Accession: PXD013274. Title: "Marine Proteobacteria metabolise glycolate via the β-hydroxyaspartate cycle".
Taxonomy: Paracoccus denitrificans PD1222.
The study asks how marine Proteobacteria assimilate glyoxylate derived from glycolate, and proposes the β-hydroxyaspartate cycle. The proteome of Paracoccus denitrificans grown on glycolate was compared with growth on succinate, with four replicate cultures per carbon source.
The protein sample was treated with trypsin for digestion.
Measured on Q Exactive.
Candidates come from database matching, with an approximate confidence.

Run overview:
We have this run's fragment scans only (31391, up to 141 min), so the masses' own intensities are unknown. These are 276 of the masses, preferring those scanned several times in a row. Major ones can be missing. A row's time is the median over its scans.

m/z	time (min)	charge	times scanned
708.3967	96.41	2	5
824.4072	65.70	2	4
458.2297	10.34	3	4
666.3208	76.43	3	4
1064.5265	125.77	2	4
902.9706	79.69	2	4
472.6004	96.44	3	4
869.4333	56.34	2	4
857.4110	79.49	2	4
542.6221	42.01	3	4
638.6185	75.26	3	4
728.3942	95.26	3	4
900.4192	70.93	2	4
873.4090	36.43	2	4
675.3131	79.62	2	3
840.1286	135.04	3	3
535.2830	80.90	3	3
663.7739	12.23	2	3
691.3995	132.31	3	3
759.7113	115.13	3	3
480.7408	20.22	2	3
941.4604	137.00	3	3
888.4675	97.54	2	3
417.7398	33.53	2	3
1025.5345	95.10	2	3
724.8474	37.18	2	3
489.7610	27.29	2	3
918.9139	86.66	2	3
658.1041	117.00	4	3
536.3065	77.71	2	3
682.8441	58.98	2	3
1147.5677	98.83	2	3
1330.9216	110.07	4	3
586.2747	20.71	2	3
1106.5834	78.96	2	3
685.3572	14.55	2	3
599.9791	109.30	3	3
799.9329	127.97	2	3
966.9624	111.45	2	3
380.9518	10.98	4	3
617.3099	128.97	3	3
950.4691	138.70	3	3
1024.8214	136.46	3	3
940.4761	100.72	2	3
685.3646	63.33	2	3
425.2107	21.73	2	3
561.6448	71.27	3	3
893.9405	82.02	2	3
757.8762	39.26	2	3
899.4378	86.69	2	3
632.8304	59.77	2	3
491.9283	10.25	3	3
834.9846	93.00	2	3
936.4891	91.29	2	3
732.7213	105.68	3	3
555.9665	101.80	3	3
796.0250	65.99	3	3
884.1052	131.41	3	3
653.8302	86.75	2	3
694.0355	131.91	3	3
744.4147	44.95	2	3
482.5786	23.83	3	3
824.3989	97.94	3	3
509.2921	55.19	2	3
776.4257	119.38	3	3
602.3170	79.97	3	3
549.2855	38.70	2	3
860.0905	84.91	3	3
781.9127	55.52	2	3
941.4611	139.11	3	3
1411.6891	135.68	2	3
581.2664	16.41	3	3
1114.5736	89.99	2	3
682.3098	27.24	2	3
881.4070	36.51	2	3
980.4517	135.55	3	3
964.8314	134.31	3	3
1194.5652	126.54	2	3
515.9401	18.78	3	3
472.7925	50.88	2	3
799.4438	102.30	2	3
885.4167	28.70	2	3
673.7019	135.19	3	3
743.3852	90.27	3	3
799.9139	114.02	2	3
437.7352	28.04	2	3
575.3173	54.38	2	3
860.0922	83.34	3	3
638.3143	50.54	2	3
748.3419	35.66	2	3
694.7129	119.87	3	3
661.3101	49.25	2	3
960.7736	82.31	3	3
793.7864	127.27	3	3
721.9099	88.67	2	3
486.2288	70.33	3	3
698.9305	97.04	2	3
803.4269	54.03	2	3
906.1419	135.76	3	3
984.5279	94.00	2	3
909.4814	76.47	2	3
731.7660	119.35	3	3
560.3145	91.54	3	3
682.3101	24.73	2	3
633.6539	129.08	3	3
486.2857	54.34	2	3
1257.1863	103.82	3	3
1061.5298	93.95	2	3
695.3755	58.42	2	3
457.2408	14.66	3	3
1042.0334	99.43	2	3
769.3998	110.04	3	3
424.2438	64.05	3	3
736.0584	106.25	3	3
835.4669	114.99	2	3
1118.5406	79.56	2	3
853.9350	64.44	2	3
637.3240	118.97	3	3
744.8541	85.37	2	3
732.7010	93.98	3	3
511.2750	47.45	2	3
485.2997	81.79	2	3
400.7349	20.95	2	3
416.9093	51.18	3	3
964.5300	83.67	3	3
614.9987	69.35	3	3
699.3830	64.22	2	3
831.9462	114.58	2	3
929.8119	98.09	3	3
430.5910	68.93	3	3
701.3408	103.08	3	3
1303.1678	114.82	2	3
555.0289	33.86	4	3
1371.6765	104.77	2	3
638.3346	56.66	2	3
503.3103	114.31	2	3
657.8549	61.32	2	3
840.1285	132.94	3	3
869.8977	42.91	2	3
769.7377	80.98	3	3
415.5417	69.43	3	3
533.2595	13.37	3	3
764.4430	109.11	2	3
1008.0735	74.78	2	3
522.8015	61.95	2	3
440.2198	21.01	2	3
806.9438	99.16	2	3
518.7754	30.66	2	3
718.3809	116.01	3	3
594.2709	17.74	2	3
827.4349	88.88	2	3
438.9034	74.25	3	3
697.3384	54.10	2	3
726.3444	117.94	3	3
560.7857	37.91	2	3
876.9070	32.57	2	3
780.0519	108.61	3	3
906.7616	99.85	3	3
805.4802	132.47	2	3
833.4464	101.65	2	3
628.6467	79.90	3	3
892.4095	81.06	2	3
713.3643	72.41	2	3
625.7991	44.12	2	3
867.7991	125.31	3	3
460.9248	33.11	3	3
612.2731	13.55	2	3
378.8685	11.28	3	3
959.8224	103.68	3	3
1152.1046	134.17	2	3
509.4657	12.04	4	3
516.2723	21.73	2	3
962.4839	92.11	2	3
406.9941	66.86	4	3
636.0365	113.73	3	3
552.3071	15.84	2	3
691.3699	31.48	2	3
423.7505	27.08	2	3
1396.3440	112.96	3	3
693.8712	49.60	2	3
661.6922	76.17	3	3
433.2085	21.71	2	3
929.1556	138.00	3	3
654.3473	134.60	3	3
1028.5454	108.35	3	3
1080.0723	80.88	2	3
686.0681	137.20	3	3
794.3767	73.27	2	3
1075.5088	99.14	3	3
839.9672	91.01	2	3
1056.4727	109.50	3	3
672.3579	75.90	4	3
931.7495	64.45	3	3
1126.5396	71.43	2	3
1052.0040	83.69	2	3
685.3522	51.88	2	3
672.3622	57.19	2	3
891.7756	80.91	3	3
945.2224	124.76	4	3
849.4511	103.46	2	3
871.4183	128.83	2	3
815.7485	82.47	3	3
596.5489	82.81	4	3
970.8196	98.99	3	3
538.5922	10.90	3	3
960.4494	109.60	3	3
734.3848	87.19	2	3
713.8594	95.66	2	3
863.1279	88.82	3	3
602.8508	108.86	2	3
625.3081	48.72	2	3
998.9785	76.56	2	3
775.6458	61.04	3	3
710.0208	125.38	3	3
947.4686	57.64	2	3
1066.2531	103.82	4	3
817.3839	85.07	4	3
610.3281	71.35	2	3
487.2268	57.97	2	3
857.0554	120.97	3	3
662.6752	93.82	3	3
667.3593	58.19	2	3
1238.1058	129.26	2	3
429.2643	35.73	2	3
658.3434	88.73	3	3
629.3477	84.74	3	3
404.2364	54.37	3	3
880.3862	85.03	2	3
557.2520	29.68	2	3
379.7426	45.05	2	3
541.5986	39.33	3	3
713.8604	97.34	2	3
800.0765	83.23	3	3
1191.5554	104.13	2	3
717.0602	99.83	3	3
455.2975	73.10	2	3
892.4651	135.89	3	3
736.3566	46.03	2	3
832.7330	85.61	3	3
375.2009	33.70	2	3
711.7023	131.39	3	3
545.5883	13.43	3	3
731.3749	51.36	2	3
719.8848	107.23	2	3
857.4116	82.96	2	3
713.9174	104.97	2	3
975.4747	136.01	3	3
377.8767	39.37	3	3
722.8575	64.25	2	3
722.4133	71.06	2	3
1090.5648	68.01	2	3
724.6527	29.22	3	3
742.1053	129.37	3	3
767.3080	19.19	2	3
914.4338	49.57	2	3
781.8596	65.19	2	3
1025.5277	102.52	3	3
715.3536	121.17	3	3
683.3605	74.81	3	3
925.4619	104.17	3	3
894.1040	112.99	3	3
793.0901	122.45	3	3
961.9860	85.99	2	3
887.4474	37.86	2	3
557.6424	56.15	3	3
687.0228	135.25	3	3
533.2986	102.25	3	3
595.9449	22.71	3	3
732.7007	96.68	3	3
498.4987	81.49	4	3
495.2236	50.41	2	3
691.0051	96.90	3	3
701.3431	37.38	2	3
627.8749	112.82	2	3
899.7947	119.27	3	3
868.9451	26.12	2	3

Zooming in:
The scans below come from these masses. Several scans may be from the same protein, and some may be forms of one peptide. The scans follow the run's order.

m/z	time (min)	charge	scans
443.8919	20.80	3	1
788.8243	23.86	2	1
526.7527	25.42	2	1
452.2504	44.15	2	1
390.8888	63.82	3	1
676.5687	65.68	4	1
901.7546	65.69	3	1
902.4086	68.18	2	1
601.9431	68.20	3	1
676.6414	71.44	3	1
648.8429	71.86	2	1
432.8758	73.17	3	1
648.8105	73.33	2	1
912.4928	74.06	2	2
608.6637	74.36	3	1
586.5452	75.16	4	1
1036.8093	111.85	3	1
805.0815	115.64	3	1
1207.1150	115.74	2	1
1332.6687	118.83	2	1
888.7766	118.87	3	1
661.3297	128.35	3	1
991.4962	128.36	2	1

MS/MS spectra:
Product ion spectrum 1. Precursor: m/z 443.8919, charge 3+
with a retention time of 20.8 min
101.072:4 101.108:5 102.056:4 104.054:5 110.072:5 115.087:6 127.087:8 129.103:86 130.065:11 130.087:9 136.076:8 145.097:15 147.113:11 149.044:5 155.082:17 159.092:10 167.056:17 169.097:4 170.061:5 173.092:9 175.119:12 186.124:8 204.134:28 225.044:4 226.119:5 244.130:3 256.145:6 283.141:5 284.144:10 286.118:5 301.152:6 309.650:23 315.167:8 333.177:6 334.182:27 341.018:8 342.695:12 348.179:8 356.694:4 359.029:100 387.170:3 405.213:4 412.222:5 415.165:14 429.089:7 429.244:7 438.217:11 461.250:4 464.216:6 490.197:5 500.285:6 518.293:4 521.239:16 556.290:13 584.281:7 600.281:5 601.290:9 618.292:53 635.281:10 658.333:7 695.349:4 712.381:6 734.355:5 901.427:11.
Top candidate: KGDKPWPGMEGK (confidence 99%)
Labelled peaks:
147.113  y1
204.134  y2
333.177  y3
464.216  y4
521.239  y5
618.292  y6
309.650  y6²⁺
901.427  y8
601.290  y11²⁺
186.124  b2
301.152  b3
429.244  b4
712.381  b6
356.694  b6²⁺
405.213  b7²⁺
129.103  y1-H2O
130.087  y1-NH3
315.167  y3-H2O
600.281  y6-H2O
169.097  b2-NH3
283.141  b3-H2O
412.222  b4-NH3
695.349  b6-NH3
348.179  b6-NH3²⁺
101.108  a1
438.217  precursor-NH3³⁺
415.165  int. PGME
102.056  imm(E)
104.054  imm(M)
159.092  imm(W)

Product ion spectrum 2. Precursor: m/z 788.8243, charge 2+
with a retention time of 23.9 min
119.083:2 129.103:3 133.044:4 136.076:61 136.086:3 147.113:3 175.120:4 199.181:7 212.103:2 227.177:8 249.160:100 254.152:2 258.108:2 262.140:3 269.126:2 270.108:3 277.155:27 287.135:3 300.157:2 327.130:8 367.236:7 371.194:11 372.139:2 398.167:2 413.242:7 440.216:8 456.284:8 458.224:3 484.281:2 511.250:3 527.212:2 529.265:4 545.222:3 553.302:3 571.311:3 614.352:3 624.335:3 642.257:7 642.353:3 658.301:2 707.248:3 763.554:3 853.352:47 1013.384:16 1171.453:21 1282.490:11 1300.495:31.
Top candidate: YIEGTC(+57.02)PNC(+57.02)GYDK (confidence 99%)
Labelled peaks:
147.113  y1
262.140  y2
642.257  y5
853.352  y7
1013.384  y8
1171.453  y10
1300.495  y11
277.155  b2
129.103  y1-H2O
1282.490  y11-H2O
249.160  a2
212.103  int. PN
300.157  int. IEG
707.248  int. PNC(+57.02)GYD
133.044  imm(C(cam))
136.076  imm(Y)

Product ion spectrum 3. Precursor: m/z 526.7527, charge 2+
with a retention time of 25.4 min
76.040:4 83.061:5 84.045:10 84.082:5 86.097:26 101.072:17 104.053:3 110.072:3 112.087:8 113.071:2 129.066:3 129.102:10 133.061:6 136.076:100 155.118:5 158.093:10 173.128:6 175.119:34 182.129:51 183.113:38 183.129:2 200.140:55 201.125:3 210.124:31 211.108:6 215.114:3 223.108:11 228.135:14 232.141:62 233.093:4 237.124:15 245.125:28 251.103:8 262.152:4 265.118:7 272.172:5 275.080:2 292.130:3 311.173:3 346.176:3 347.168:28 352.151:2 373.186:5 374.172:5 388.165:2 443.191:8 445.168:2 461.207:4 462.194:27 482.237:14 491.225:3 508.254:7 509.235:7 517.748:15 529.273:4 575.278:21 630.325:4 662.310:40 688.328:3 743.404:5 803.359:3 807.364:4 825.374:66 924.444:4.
Top candidate: QVYSIDDGR (confidence 99%)
Labelled peaks:
175.119  y1
232.141  y2
347.168  y3
462.194  y4
575.278  y5
662.310  y6
825.374  y7
924.444  y8
228.135  b2
158.093  y1-NH3
215.114  y2-NH3
445.168  y4-NH3
807.364  y7-H2O
210.124  b2-H2O
211.108  b2-NH3
373.186  b3-H2O
374.172  b3-NH3
461.207  b4-NH3
688.328  b6-H2O
803.359  b7-H2O
101.072  a1
200.140  a2
517.748  precursor-H2O²⁺
173.128  int. SI-CO
183.113  int. SI-H2O
201.125  int. SI
223.108  int. YS-CO
233.093  int. YS-H2O
251.103  int. YS
84.045  imm(Q-NH3)
86.097  imm(L/I)
112.087  imm(R-NH3)
136.076  imm(Y)

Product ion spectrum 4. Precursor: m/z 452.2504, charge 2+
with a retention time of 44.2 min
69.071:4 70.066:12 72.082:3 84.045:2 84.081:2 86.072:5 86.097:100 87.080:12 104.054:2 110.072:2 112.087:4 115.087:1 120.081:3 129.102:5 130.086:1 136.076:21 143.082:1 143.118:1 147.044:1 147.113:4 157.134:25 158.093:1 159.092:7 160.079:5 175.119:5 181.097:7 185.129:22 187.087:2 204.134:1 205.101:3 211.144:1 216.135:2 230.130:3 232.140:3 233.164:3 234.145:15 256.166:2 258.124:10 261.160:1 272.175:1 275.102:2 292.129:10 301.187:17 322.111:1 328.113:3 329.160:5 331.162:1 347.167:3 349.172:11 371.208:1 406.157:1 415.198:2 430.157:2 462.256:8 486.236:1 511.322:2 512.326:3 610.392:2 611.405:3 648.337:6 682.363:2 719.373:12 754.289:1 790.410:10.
Top candidate: IAAWIDSK (confidence 99%)
Labelled peaks:
147.113  y1
234.145  y2
349.172  y3
462.256  y4
648.337  y5
719.373  y6
790.410  y7
185.129  b2
256.166  b3
129.102  y1-H2O
130.086  y1-NH3
216.135  y2-H2O
331.162  y3-H2O
157.134  a2
115.087  int. AA-CO
143.082  int. AA
230.130  int. AW-CO
258.124  int. AW
329.160  int. AAW
371.208  int. AWI
415.198  int. WID
486.236  int. AWID
84.081  imm(K-NH3)
86.097  imm(L/I)
159.092  imm(W)

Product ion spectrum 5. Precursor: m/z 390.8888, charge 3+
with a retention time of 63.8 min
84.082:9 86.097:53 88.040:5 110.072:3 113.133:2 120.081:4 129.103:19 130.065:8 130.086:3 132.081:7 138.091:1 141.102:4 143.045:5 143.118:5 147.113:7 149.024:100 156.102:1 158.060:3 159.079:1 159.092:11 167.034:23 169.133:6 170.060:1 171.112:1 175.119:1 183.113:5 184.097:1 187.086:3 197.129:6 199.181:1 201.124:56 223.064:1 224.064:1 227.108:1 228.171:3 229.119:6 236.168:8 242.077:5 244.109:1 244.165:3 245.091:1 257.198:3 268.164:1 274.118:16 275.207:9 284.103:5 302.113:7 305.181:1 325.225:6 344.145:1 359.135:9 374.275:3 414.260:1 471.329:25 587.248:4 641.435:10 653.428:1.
Top candidate: DLDWGIPVKK (confidence 99%)
Labelled peaks:
147.113  y1
275.207  y2
374.275  y3
471.329  y4
236.168  y4²⁺
641.435  y6
414.260  y7²⁺
229.119  b2
344.145  b3
587.248  b5
129.103  y1-H2O
130.086  y1-NH3
257.198  y2-H2O
88.040  a1
201.124  a2
143.118  int. GI-CO
169.133  int. PV-CO
171.112  int. GI
197.129  int. PV
228.171  int. VK
244.109  int. WG
268.164  int. GIP
274.118  int. DW-CO
302.113  int. DW
325.225  int. PVK
359.135  int. DWG
84.082  imm(K-NH3)
86.097  imm(L/I)
159.092  imm(W)

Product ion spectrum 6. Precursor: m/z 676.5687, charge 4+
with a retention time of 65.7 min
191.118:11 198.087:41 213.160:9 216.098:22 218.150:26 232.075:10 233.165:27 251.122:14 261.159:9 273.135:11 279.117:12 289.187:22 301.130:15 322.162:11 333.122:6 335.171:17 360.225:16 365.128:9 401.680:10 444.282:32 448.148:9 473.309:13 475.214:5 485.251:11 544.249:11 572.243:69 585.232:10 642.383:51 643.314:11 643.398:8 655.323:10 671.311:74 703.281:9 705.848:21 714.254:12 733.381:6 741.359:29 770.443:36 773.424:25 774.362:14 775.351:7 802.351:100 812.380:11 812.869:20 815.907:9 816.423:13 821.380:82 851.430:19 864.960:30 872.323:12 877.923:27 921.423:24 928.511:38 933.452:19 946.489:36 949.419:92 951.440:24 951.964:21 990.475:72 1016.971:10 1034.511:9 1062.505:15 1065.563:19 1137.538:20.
Top candidate: GRDNEVMFIC(+57.02)ATDEHGTPAELAAAK (confidence 99%)
Labelled peaks:
218.150  y2
289.187  y3
360.225  y4
473.309  y5
770.443  y8
928.511  y10
1065.563  y11
655.323  y13²⁺
705.848  y14²⁺
741.359  y15²⁺
821.380  y16²⁺
877.923  y17²⁺
1016.971  y19²⁺
572.243  b5
671.311  b6
802.351  b7
401.680  b7²⁺
949.419  b8
475.214  b8²⁺
1062.505  b9
812.380  y16-H2O²⁺
812.869  y16-NH3²⁺
544.249  a5
643.314  a6
774.362  a7
921.423  a8
1034.511  a9
232.075  int. C(+57.02)A
233.165  int. FI-CO
251.122  int. MF-CO
261.159  int. FI
279.117  int. MF
333.122  int. C(+57.02)AT
448.148  int. C(+57.02)ATD

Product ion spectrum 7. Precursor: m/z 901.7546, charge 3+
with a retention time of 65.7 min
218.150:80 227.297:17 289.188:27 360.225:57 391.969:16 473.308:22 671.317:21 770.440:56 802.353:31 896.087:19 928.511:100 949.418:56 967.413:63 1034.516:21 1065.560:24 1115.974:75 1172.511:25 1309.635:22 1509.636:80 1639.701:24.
Same neutral mass as scan 6, at another charge and at about the same time. Recurring here: that scan's b8, y2, y3, y4, y5, y8, y10 and y11.
Top candidate: GRDNEVMFIC(+57.02)ATDEHGTPAELAAAK (confidence 99%)
Labelled peaks:
218.150  y2
289.188  y3
360.225  y4
473.308  y5
770.440  y8
928.511  y10
1065.560  y11
1309.635  y13
671.317  b6
802.353  b7
949.418  b8
1509.636  b13
967.413  b17²⁺
1115.974  b20²⁺
1172.511  b21²⁺
896.087  precursor-NH3³⁺

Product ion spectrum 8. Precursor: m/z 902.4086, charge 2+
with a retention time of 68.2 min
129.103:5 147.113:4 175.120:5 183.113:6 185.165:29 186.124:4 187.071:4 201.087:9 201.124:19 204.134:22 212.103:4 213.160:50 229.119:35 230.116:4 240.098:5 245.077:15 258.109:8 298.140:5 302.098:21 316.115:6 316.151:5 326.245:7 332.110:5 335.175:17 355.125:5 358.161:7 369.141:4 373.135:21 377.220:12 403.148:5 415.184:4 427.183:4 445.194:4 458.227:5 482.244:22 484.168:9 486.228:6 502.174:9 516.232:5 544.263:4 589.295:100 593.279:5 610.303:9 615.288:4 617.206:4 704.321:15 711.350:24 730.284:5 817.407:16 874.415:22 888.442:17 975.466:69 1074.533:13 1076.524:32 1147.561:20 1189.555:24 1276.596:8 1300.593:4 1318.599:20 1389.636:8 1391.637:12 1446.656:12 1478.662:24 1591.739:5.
Top candidate: LDEGAEDVTYTQFMGK (confidence 99%)
Labelled peaks:
147.113  y1
204.134  y2
335.175  y3
482.244  y4
610.303  y5
711.350  y6
874.415  y7
975.466  y8
1074.533  y9
1189.555  y10
1318.599  y11
1389.636  y12
1446.656  y13
229.119  b2
358.161  b3
415.184  b4
730.284  b7
129.103  y1-H2O
186.124  y2-H2O
593.279  y5-NH3
1300.593  y11-H2O
201.124  a2
240.098  int. EGA-H2O
258.109  int. EGA
298.140  int. DVT-H2O
302.098  int. DEG
316.115  int. AED
316.151  int. DVT
373.135  int. DEGA
445.194  int. EDVT
Probably co-isolated: VLLSDEATSALDPDTTR (2+), giving y1 175.120, b2 213.160, b3 326.245, y5 589.295, y6 704.321, y7 817.407, y8 888.442, y10 1076.524, y11 1147.561, y12 1276.596, y13 1391.637, y14 1478.662, y15 1591.739

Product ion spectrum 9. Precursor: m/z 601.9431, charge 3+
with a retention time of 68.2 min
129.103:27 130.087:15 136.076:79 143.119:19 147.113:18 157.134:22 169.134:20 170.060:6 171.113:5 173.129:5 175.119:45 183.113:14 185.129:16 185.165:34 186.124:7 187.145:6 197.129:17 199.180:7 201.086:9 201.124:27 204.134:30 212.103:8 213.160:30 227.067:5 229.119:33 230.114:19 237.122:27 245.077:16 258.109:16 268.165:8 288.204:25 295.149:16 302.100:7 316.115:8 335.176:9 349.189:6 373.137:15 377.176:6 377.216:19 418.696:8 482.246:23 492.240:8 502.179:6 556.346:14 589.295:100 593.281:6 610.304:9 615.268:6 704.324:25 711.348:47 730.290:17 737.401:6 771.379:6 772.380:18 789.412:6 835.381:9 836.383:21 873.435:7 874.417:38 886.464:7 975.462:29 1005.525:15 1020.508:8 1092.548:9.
Same neutral mass as scan 8, in a different charge state and at about the same time. The peaks in common include that scan's y1, y2, y3, y4, y5, y6, y7 and y8.
Top candidate: LDEGAEDVTYTQFMGK (confidence 99%)
Labelled peaks:
147.113  y1
204.134  y2
335.176  y3
482.246  y4
610.304  y5
711.348  y6
874.417  y7
975.462  y8
229.119  b2
615.268  b6
730.290  b7
129.103  y1-H2O
130.087  y1-NH3
186.124  y2-H2O
593.281  y5-NH3
201.124  a2
258.109  int. EGA
302.100  int. DEG
316.115  int. AED
373.137  int. DEGA
136.076  imm(Y)
Probably co-isolated: VLLSDEATSALDPDTTR (3+), giving y1 175.119, b2 213.160, y3 377.216, y4 492.240, y5 589.295, y6 704.324

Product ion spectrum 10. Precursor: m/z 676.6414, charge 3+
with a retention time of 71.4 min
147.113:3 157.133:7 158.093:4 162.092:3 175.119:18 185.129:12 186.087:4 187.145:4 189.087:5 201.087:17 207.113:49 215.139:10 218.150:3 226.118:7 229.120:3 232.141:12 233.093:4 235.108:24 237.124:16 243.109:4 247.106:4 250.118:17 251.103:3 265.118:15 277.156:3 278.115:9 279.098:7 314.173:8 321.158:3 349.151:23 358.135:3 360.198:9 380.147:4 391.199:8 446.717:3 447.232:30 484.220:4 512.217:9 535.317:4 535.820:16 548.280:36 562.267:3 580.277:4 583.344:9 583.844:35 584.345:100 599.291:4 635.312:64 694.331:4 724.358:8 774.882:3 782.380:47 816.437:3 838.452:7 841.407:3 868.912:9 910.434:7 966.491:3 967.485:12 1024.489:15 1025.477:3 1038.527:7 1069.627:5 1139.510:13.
Top candidate: SFNYLTYDGGQFSTSQGR (confidence 99%)
Labelled peaks:
175.119  y1
232.141  y2
360.198  y3
447.232  y4
548.280  y5
635.312  y6
782.380  y7
910.434  y8
1024.489  y10
1139.510  y11
235.108  b2
349.151  b3
512.217  b4
158.093  y1-NH3
446.717  y8-H2O²⁺
207.113  a2
321.158  a3
484.220  a4
186.087  int. GQ
187.145  int. LT-CO
189.087  int. ST
215.139  int. LT
237.124  int. TY-CO
243.109  int. GGQ
247.106  int. TY-H2O
250.118  int. NY-CO
251.103  int. YD-CO
265.118  int. TY
277.156  int. YL
278.115  int. NY
279.098  int. YD
358.135  int. DGGQ
380.147  int. TYD
391.199  int. NYL

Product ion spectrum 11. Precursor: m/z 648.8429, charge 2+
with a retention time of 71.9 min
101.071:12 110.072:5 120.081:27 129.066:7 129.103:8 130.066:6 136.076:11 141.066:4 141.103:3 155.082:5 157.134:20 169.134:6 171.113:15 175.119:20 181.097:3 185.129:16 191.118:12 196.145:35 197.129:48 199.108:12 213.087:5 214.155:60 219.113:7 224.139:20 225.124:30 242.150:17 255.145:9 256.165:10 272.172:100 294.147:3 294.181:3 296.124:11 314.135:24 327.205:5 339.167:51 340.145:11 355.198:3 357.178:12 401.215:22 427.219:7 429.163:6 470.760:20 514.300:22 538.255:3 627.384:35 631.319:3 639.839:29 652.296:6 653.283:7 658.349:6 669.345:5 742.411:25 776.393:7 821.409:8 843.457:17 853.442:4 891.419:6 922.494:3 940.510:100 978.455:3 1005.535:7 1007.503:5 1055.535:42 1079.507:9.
Top candidate: QLDPTDLIEPR (confidence 99%)
Labelled peaks:
175.119  y1
272.172  y2
401.215  y3
514.300  y4
627.384  y5
742.411  y6
843.457  y7
940.510  y8
470.760  y8²⁺
1055.535  y9
242.150  b2
357.178  b3
255.145  y2-NH3
922.494  y8-H2O
224.139  b2-H2O
225.124  b2-NH3
339.167  b3-H2O
538.255  b5-NH3
652.296  b6-H2O
653.283  b6-NH3
1007.503  b9-H2O
101.071  a1
214.155  a2
639.839  precursor-H2O²⁺
171.113  int. PT-CO
181.097  int. PT-H2O
199.108  int. PT
213.087  int. DP
296.124  int. DPT-H2O
314.135  int. DPT
427.219  int. LDPT
429.163  int. DPTD
669.345  int. PTDLIE

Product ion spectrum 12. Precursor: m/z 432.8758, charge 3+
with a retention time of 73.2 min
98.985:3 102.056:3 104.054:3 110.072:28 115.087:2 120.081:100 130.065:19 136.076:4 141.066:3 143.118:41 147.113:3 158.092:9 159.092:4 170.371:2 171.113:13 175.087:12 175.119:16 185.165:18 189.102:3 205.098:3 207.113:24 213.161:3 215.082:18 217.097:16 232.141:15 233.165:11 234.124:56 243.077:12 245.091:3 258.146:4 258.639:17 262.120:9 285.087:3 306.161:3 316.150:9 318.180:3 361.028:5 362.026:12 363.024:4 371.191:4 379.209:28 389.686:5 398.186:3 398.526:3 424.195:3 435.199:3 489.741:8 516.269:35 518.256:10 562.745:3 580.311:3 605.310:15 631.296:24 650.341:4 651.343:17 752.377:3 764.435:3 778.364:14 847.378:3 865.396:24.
Top candidate: NFGLSFDHFGR (confidence 99%)
Labelled peaks:
175.119  y1
232.141  y2
379.209  y3
516.269  y4
258.639  y4²⁺
631.296  y5
316.150  y5²⁺
778.364  y6
389.686  y6²⁺
865.396  y7
489.741  y8²⁺
518.256  y9²⁺
262.120  b2
158.092  y1-NH3
424.195  y7-H2O²⁺
245.091  b2-NH3
234.124  a2
143.118  int. GL-CO
171.113  int. GL
205.098  int. FG
258.146  int. GLS
318.180  int. FGL
110.072  imm(H)
120.081  imm(F)

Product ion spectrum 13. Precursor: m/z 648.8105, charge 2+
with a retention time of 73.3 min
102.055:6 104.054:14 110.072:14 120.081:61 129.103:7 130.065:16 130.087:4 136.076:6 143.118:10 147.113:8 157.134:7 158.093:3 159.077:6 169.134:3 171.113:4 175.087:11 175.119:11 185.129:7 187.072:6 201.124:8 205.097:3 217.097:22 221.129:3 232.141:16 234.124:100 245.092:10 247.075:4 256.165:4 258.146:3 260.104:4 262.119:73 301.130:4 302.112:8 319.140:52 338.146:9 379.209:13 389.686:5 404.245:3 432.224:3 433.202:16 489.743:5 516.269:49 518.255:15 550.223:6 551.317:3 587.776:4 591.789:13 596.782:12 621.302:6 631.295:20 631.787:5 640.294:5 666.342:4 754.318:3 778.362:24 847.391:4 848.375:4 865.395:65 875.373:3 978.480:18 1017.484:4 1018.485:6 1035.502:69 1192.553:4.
Same neutral mass as scan 12, in a different charge state and at about the same time. Recurring here: scan 12's y3, y4, y5, y6, y6²⁺, y7, y8²⁺ and y9²⁺.
Top candidate: NFGLSFDHFGR (confidence 99%)
Labelled peaks:
175.119  y1
232.141  y2
379.209  y3
516.269  y4
631.295  y5
778.362  y6
389.686  y6²⁺
865.395  y7
433.202  y7²⁺
978.480  y8
489.743  y8²⁺
1035.502  y9
518.255  y9²⁺
591.789  y10²⁺
262.119  b2
319.140  b3
432.224  b4
158.093  y1-NH3
847.391  y7-H2O
848.375  y7-NH3
1017.484  y9-H2O
245.092  b2-NH3
301.130  b3-H2O
302.112  b3-NH3
234.124  a2
640.294  precursor-NH3²⁺
143.118  int. GL-CO
171.113  int. GL
201.124  int. LS
205.097  int. FG
258.146  int. GLS
110.072  imm(H)
120.081  imm(F)

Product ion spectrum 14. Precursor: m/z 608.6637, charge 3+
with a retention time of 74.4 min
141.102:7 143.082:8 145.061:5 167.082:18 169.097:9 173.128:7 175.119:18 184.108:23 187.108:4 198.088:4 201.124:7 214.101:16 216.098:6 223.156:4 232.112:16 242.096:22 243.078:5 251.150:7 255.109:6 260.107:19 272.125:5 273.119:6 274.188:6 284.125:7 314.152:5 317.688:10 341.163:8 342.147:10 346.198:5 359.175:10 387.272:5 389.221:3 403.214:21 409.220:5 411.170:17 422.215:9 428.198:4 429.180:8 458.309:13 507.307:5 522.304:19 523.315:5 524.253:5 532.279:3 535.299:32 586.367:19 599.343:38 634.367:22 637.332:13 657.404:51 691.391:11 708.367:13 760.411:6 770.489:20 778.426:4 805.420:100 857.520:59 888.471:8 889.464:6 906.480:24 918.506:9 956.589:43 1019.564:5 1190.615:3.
Top candidate: HLGNLVGSQLPADLYAR (confidence 99%)
Labelled peaks:
175.119  y1
409.220  y3
522.304  y4
637.332  y5
708.367  y6
805.420  y7
403.214  y7²⁺
918.506  y8
1190.615  y11
251.150  b2
422.215  b4
535.299  b5
634.367  b6
317.688  b6²⁺
691.391  b7
346.198  b7²⁺
778.426  b8
906.480  b9
1019.564  b10
760.411  b8-H2O
888.471  b9-H2O
223.156  a2
507.307  a5
255.109  int. GSQ-H2O
273.119  int. GSQ
284.125  int. PAD

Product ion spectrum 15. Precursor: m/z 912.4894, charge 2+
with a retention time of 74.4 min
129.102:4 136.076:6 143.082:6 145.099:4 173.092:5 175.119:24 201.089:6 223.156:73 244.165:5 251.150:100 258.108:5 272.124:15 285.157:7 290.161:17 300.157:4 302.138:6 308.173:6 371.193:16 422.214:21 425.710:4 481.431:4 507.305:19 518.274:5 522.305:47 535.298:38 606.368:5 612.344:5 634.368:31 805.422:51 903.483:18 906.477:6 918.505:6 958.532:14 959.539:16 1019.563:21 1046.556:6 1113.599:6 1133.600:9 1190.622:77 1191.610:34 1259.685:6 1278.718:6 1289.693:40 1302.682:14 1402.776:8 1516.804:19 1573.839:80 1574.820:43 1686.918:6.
Same neutral mass as scan 14, at another charge and at about the same time. The peaks in common include that scan's b6, b9, b10, y1, y4, y7, y8 and y11.
Top candidate: HLGNLVGSQLPADLYAR (confidence 99%)
Labelled peaks:
175.119  y1
522.305  y4
805.422  y7
918.505  y8
1046.556  y9
1133.600  y10
1190.622  y11
1289.693  y12
1402.776  y13
1516.804  y14
1573.839  y15
1686.918  y16
251.150  b2
308.173  b3
422.214  b4
535.298  b5
634.368  b6
906.477  b9
1019.563  b10
1302.682  b13
290.161  b3-H2O
518.274  b5-NH3
223.156  a2
507.305  a5
606.368  a6
903.483  precursor-H2O²⁺
285.157  int. LGN
300.157  int. ADL
136.076  imm(Y)

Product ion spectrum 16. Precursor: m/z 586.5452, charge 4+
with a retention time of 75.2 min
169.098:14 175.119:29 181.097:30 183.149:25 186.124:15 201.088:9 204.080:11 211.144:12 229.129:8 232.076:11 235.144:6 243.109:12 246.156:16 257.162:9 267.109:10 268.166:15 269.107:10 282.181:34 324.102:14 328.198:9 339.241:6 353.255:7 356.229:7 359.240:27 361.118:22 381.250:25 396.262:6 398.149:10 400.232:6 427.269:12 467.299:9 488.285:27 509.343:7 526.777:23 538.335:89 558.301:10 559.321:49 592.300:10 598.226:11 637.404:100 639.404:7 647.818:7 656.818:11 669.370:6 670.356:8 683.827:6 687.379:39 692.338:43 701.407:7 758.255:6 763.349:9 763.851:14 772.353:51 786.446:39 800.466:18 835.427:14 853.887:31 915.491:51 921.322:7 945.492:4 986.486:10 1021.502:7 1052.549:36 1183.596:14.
Top candidate: AGKPIAVYC(+57.02)AEMHEVQAEIAR (confidence 99%)
Labelled peaks:
175.119  y1
246.156  y2
359.240  y3
488.285  y4
559.321  y5
687.379  y6
786.446  y7
915.491  y8
1052.549  y9
526.777  y9²⁺
1183.596  y10
592.300  y10²⁺
656.818  y11²⁺
692.338  y12²⁺
772.353  y13²⁺
853.887  y14²⁺
257.162  b3
467.299  b5
538.335  b6
637.404  b7
800.466  b8
229.129  y2-NH3
669.370  y6-H2O
670.356  y6-NH3
647.818  y11-H2O²⁺
683.827  y12-NH3²⁺
763.349  y13-H2O²⁺
169.098  b4-NH3²⁺
183.149  int. PI-CO
186.124  int. GK
201.088  int. AE
204.080  int. C(+57.02)A-CO
211.144  int. PI
232.076  int. C(+57.02)A
267.109  int. HE
269.107  int. MH
282.181  int. PIA
324.102  int. YC(+57.02)
339.241  int. KPI
361.118  int. C(+57.02)AE
381.250  int. PIAV
396.262  int. GKPI
398.149  int. EMH
763.851  y13-H2O²⁺ iso1

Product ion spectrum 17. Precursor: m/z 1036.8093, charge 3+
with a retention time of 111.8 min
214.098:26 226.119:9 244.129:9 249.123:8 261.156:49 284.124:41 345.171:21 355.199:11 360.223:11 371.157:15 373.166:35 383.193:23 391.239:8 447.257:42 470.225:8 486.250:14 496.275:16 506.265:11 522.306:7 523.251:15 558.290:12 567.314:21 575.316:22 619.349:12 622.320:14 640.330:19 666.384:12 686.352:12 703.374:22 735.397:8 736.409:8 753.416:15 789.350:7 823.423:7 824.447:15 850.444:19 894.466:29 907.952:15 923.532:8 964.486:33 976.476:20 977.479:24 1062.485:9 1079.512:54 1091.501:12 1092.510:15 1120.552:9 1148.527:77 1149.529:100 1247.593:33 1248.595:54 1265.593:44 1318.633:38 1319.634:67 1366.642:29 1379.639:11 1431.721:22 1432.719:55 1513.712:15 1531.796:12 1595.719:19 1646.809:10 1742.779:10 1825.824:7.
Top candidate: WWLLSHAPESGDSEFTWDNFQQSVNK (confidence 99%)
Labelled peaks:
261.156  y2
360.223  y3
447.257  y4
575.316  y5
703.374  y6
850.444  y7
964.486  y8
1079.512  y9
1265.593  y10
1366.642  y11
1513.712  y12
373.166  b2
486.250  b3
823.423  b6
894.466  b7
1120.552  b9
1379.639  b12
1595.719  b14
1742.779  b15
244.129  y2-NH3
558.290  y5-NH3
686.352  y6-NH3
1062.485  y9-NH3
1247.593  y10-H2O
789.350  b14-H2O²⁺
1825.824  b16-H2O
345.171  a2
249.123  int. FT
371.157  int. PESG
Probably co-isolated: GLSPADVLAVGDGANDLDMLK (2+), giving b4 355.199, y3 391.239, y4 506.265, y5 619.349, b7 640.330, b8 753.416, b9 824.447, y9 976.476, y10 1091.501, y11 1148.527, y13 1318.633, y14 1431.721

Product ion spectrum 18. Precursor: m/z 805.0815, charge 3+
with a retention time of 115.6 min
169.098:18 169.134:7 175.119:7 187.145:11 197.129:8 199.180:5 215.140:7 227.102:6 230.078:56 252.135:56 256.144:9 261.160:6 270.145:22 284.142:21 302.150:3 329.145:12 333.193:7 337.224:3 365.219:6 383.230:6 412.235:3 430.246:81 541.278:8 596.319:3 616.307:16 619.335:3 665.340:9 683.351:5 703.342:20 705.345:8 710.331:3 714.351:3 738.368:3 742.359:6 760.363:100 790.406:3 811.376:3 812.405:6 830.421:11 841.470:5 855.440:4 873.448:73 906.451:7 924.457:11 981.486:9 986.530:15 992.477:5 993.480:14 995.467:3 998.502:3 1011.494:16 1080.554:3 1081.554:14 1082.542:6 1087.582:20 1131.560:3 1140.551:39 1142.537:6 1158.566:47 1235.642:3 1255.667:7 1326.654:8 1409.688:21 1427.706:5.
Top candidate: DNVPFHTLSFPATIIGSGEPWK (confidence 99%)
Labelled peaks:
333.193  y2
430.246  y3
616.307  y5
703.342  y6
760.363  y7
873.448  y8
986.530  y9
1087.582  y10
1255.667  y12
230.078  b2
329.145  b3
710.331  b6
811.376  b7
924.457  b8
1011.494  b9
1158.566  b10
1326.654  b12
1427.706  b13
714.351  b13²⁺
412.235  y3-H2O
541.278  y4-H2O
742.359  y7-H2O
855.440  y8-H2O
619.335  y12-H2O²⁺
906.451  b8-H2O
993.480  b9-H2O
1140.551  b10-H2O
1409.688  b13-H2O
705.345  b13-H2O²⁺
169.098  int. PA
169.134  int. VP-CO
187.145  int. TL-CO
197.129  int. VP
215.140  int. TL
227.102  int. EP
252.135  int. PAT-H2O
256.144  int. PW-CO
270.145  int. PAT
284.142  int. PW
383.230  int. PATI
596.319  int. PFHTL
683.351  int. PFHTLS

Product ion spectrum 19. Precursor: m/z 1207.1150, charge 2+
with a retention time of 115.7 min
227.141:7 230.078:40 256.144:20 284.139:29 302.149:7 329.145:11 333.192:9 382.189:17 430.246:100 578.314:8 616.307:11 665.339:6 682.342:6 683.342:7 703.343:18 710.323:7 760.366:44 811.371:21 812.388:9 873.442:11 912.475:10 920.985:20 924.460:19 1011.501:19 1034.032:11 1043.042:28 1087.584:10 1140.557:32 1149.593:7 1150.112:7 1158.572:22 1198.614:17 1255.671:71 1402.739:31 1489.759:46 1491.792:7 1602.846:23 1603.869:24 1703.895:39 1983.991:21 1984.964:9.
The same neutral mass as scan 18, in a different charge state and at about the same time. Recurring here: scan 18's y2, y3, y5, y6, y7, y8, y10 and y12.
Top candidate: DNVPFHTLSFPATIIGSGEPWK (confidence 99%)
Labelled peaks:
333.192  y2
430.246  y3
616.307  y5
703.343  y6
760.366  y7
873.442  y8
1087.584  y10
1255.671  y12
1402.739  y13
1489.759  y14
1602.846  y15
1703.895  y16
920.985  y17²⁺
1043.042  y19²⁺
1149.593  y21²⁺
230.078  b2
329.145  b3
710.323  b6
811.371  b7
924.460  b8
1011.501  b9
1158.572  b10
1983.991  b19
912.475  y17-NH3²⁺
1034.032  y19-H2O²⁺
1140.557  b10-H2O
1198.614  precursor-NH3²⁺
256.144  int. PW-CO
284.139  int. PW
382.189  int. PFH

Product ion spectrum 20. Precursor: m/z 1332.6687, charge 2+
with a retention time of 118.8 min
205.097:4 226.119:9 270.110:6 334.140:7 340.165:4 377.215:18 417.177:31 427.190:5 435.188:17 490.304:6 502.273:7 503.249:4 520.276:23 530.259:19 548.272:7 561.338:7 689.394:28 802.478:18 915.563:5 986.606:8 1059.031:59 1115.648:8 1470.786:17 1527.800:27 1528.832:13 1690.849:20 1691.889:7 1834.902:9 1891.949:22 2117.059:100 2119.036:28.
Top candidate: FGETIPQGGSYGPEEEALIQALTTR (confidence 90%)
Labelled peaks:
377.215  y3
490.304  y4
561.338  y5
689.394  y6
802.478  y7
915.563  y8
986.606  y9
1115.648  y10
1470.786  y13
1527.800  y14
1690.849  y15
1834.902  y17
1891.949  y18
2117.059  y20
1059.031  y20²⁺
205.097  b2
334.140  b3
435.188  b4
548.272  b5
417.177  b4-H2O
530.259  b5-H2O
520.276  a5
226.119  int. PQ
427.190  int. PQGGS

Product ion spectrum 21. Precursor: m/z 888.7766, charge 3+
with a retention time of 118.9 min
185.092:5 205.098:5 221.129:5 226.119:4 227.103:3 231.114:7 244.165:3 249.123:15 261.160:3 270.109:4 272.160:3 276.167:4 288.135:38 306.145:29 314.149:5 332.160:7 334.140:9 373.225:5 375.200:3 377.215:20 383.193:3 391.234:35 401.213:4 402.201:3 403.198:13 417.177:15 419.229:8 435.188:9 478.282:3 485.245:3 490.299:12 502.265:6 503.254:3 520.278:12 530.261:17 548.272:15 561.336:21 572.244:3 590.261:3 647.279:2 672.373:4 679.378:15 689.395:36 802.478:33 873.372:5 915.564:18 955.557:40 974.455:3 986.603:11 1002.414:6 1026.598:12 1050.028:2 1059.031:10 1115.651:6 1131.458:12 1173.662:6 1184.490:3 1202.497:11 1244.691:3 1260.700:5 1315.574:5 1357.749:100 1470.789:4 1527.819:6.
The same neutral mass as scan 20, in a different charge state and at about the same time. The peaks in common include that scan's y5, y6, y7, y8, y9, y10, y13 and y20²⁺.
Top candidate: FGETIPQGGSYGPEEEALIQALTTR (confidence 99%)
Labelled peaks:
276.167  y2
377.215  y3
490.299  y4
561.336  y5
689.395  y6
802.478  y7
915.564  y8
986.603  y9
1115.651  y10
1244.691  y11
1470.789  y13
1059.031  y20²⁺
205.098  b2
334.140  b3
435.188  b4
548.272  b5
974.455  b10
672.373  y6-NH3
1050.028  y20-H2O²⁺
417.177  b4-H2O
530.261  b5-H2O
306.145  a3
520.278  a5
226.119  int. PQ
227.103  int. PE
590.261  int. PQGGSY
Probably co-isolated: FTGIPSFAPELLQTVR (2+), giving b2 249.123, b4 419.229, y8 955.557, y9 1026.598, y10 1173.662, y11 1260.700, y12 1357.749

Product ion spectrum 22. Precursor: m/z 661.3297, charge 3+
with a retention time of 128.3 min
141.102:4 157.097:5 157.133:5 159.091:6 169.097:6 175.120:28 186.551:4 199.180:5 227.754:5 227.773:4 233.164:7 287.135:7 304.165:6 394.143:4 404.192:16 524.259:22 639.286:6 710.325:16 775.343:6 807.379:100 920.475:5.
Top candidate: GVFMDQALSILPADYWR (confidence 90%)
Labelled peaks:
175.120  y1
524.259  y3
639.286  y4
710.325  y5
807.379  y6
404.192  y6²⁺
157.097  b2
304.165  b3
141.102  int. PA-CO
169.097  int. PA
394.143  int. FMD
159.091  imm(W)

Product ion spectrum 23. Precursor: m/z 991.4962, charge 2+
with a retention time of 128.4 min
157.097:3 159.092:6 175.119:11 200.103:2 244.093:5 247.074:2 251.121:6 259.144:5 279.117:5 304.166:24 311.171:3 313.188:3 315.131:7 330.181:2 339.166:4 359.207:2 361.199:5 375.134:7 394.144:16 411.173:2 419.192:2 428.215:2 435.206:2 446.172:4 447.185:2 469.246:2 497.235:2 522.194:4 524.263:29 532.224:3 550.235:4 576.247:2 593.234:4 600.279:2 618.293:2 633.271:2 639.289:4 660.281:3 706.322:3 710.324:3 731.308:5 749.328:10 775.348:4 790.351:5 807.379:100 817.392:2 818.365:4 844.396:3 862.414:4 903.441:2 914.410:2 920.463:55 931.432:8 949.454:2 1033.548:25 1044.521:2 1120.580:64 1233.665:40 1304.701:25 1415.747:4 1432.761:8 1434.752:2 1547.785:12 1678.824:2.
Same neutral mass as scan 22, at another charge and at about the same time. The peaks in common include scan 22's b2, b3, y1, y3, y4, y5 and y6.
Top candidate: GVFMDQALSILPADYWR (confidence 99%)
Labelled peaks:
175.119  y1
361.199  y2
524.263  y3
639.289  y4
710.324  y5
807.379  y6
920.463  y7
1033.548  y8
1120.580  y9
1233.665  y10
1304.701  y11
1432.761  y12
1547.785  y13
1678.824  y14
157.097  b2
304.166  b3
435.206  b4
550.235  b5
749.328  b7
862.414  b8
949.454  b9
790.351  y6-NH3
903.441  y7-NH3
532.224  b5-H2O
660.281  b6-H2O
844.396  b8-H2O
931.432  b9-H2O
1044.521  b10-H2O
200.103  int. QA
244.093  int. DQ
247.074  int. MD
251.121  int. FM-CO
279.117  int. FM
313.188  int. QAL
315.131  int. DQA
375.134  int. MDQ
394.144  int. FMD
428.215  int. DQAL
446.172  int. MDQA
447.185  int. PADY
633.271  int. PADYW
159.092  imm(W)

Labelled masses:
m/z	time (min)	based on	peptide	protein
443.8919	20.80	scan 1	KGDKPWPGMEGK	metG
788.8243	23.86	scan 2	YIEGTC(+57.02)PNC(+57.02)GYDK	metG
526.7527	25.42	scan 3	QVYSIDDGR	metG
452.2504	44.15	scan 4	IAAWIDSK	metG
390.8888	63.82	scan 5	DLDWGIPVKK	metG
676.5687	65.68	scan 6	GRDNEVMFIC(+57.02)ATDEHGTPAELAAAK	metG
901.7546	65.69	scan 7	GRDNEVMFIC(+57.02)ATDEHGTPAELAAAK	metG
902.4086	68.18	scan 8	LDEGAEDVTYTQFMGK	metG
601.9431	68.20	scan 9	LDEGAEDVTYTQFMGK	metG
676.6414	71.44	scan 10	SFNYLTYDGGQFSTSQGR	metG
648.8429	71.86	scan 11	QLDPTDLIEPR	metG
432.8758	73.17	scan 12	NFGLSFDHFGR	metG
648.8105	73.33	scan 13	NFGLSFDHFGR	metG
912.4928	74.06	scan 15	HLGNLVGSQLPADLYAR	metG
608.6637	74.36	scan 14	HLGNLVGSQLPADLYAR	metG
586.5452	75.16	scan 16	AGKPIAVYC(+57.02)AEMHEVQAEIAR	metG
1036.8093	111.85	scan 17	WWLLSHAPESGDSEFTWDNFQQSVNK	metG
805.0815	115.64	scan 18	DNVPFHTLSFPATIIGSGEPWK	metG
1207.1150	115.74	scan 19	DNVPFHTLSFPATIIGSGEPWK	metG
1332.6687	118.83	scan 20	FGETIPQGGSYGPEEEALIQALTTR	metG
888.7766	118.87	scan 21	FGETIPQGGSYGPEEEALIQALTTR	metG
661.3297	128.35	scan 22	GVFMDQALSILPADYWR	metG
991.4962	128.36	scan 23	GVFMDQALSILPADYWR	metG

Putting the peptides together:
- Scans 1, 2, 3, 4, 5, 6, 7, 8, 9, 10, 11, 12, 13, 14, 15, 16, 17, 18, 19, 20, 21, 22 and 23: 16 peptides of Methionine--tRNA ligase (metG, A1B3P3). These scans cover residues 18-34, 38-94, 124-132, 138-150, 162-172, 200-207, 236-256, 292-329, 336-396 and 417-441 of its 572 residues.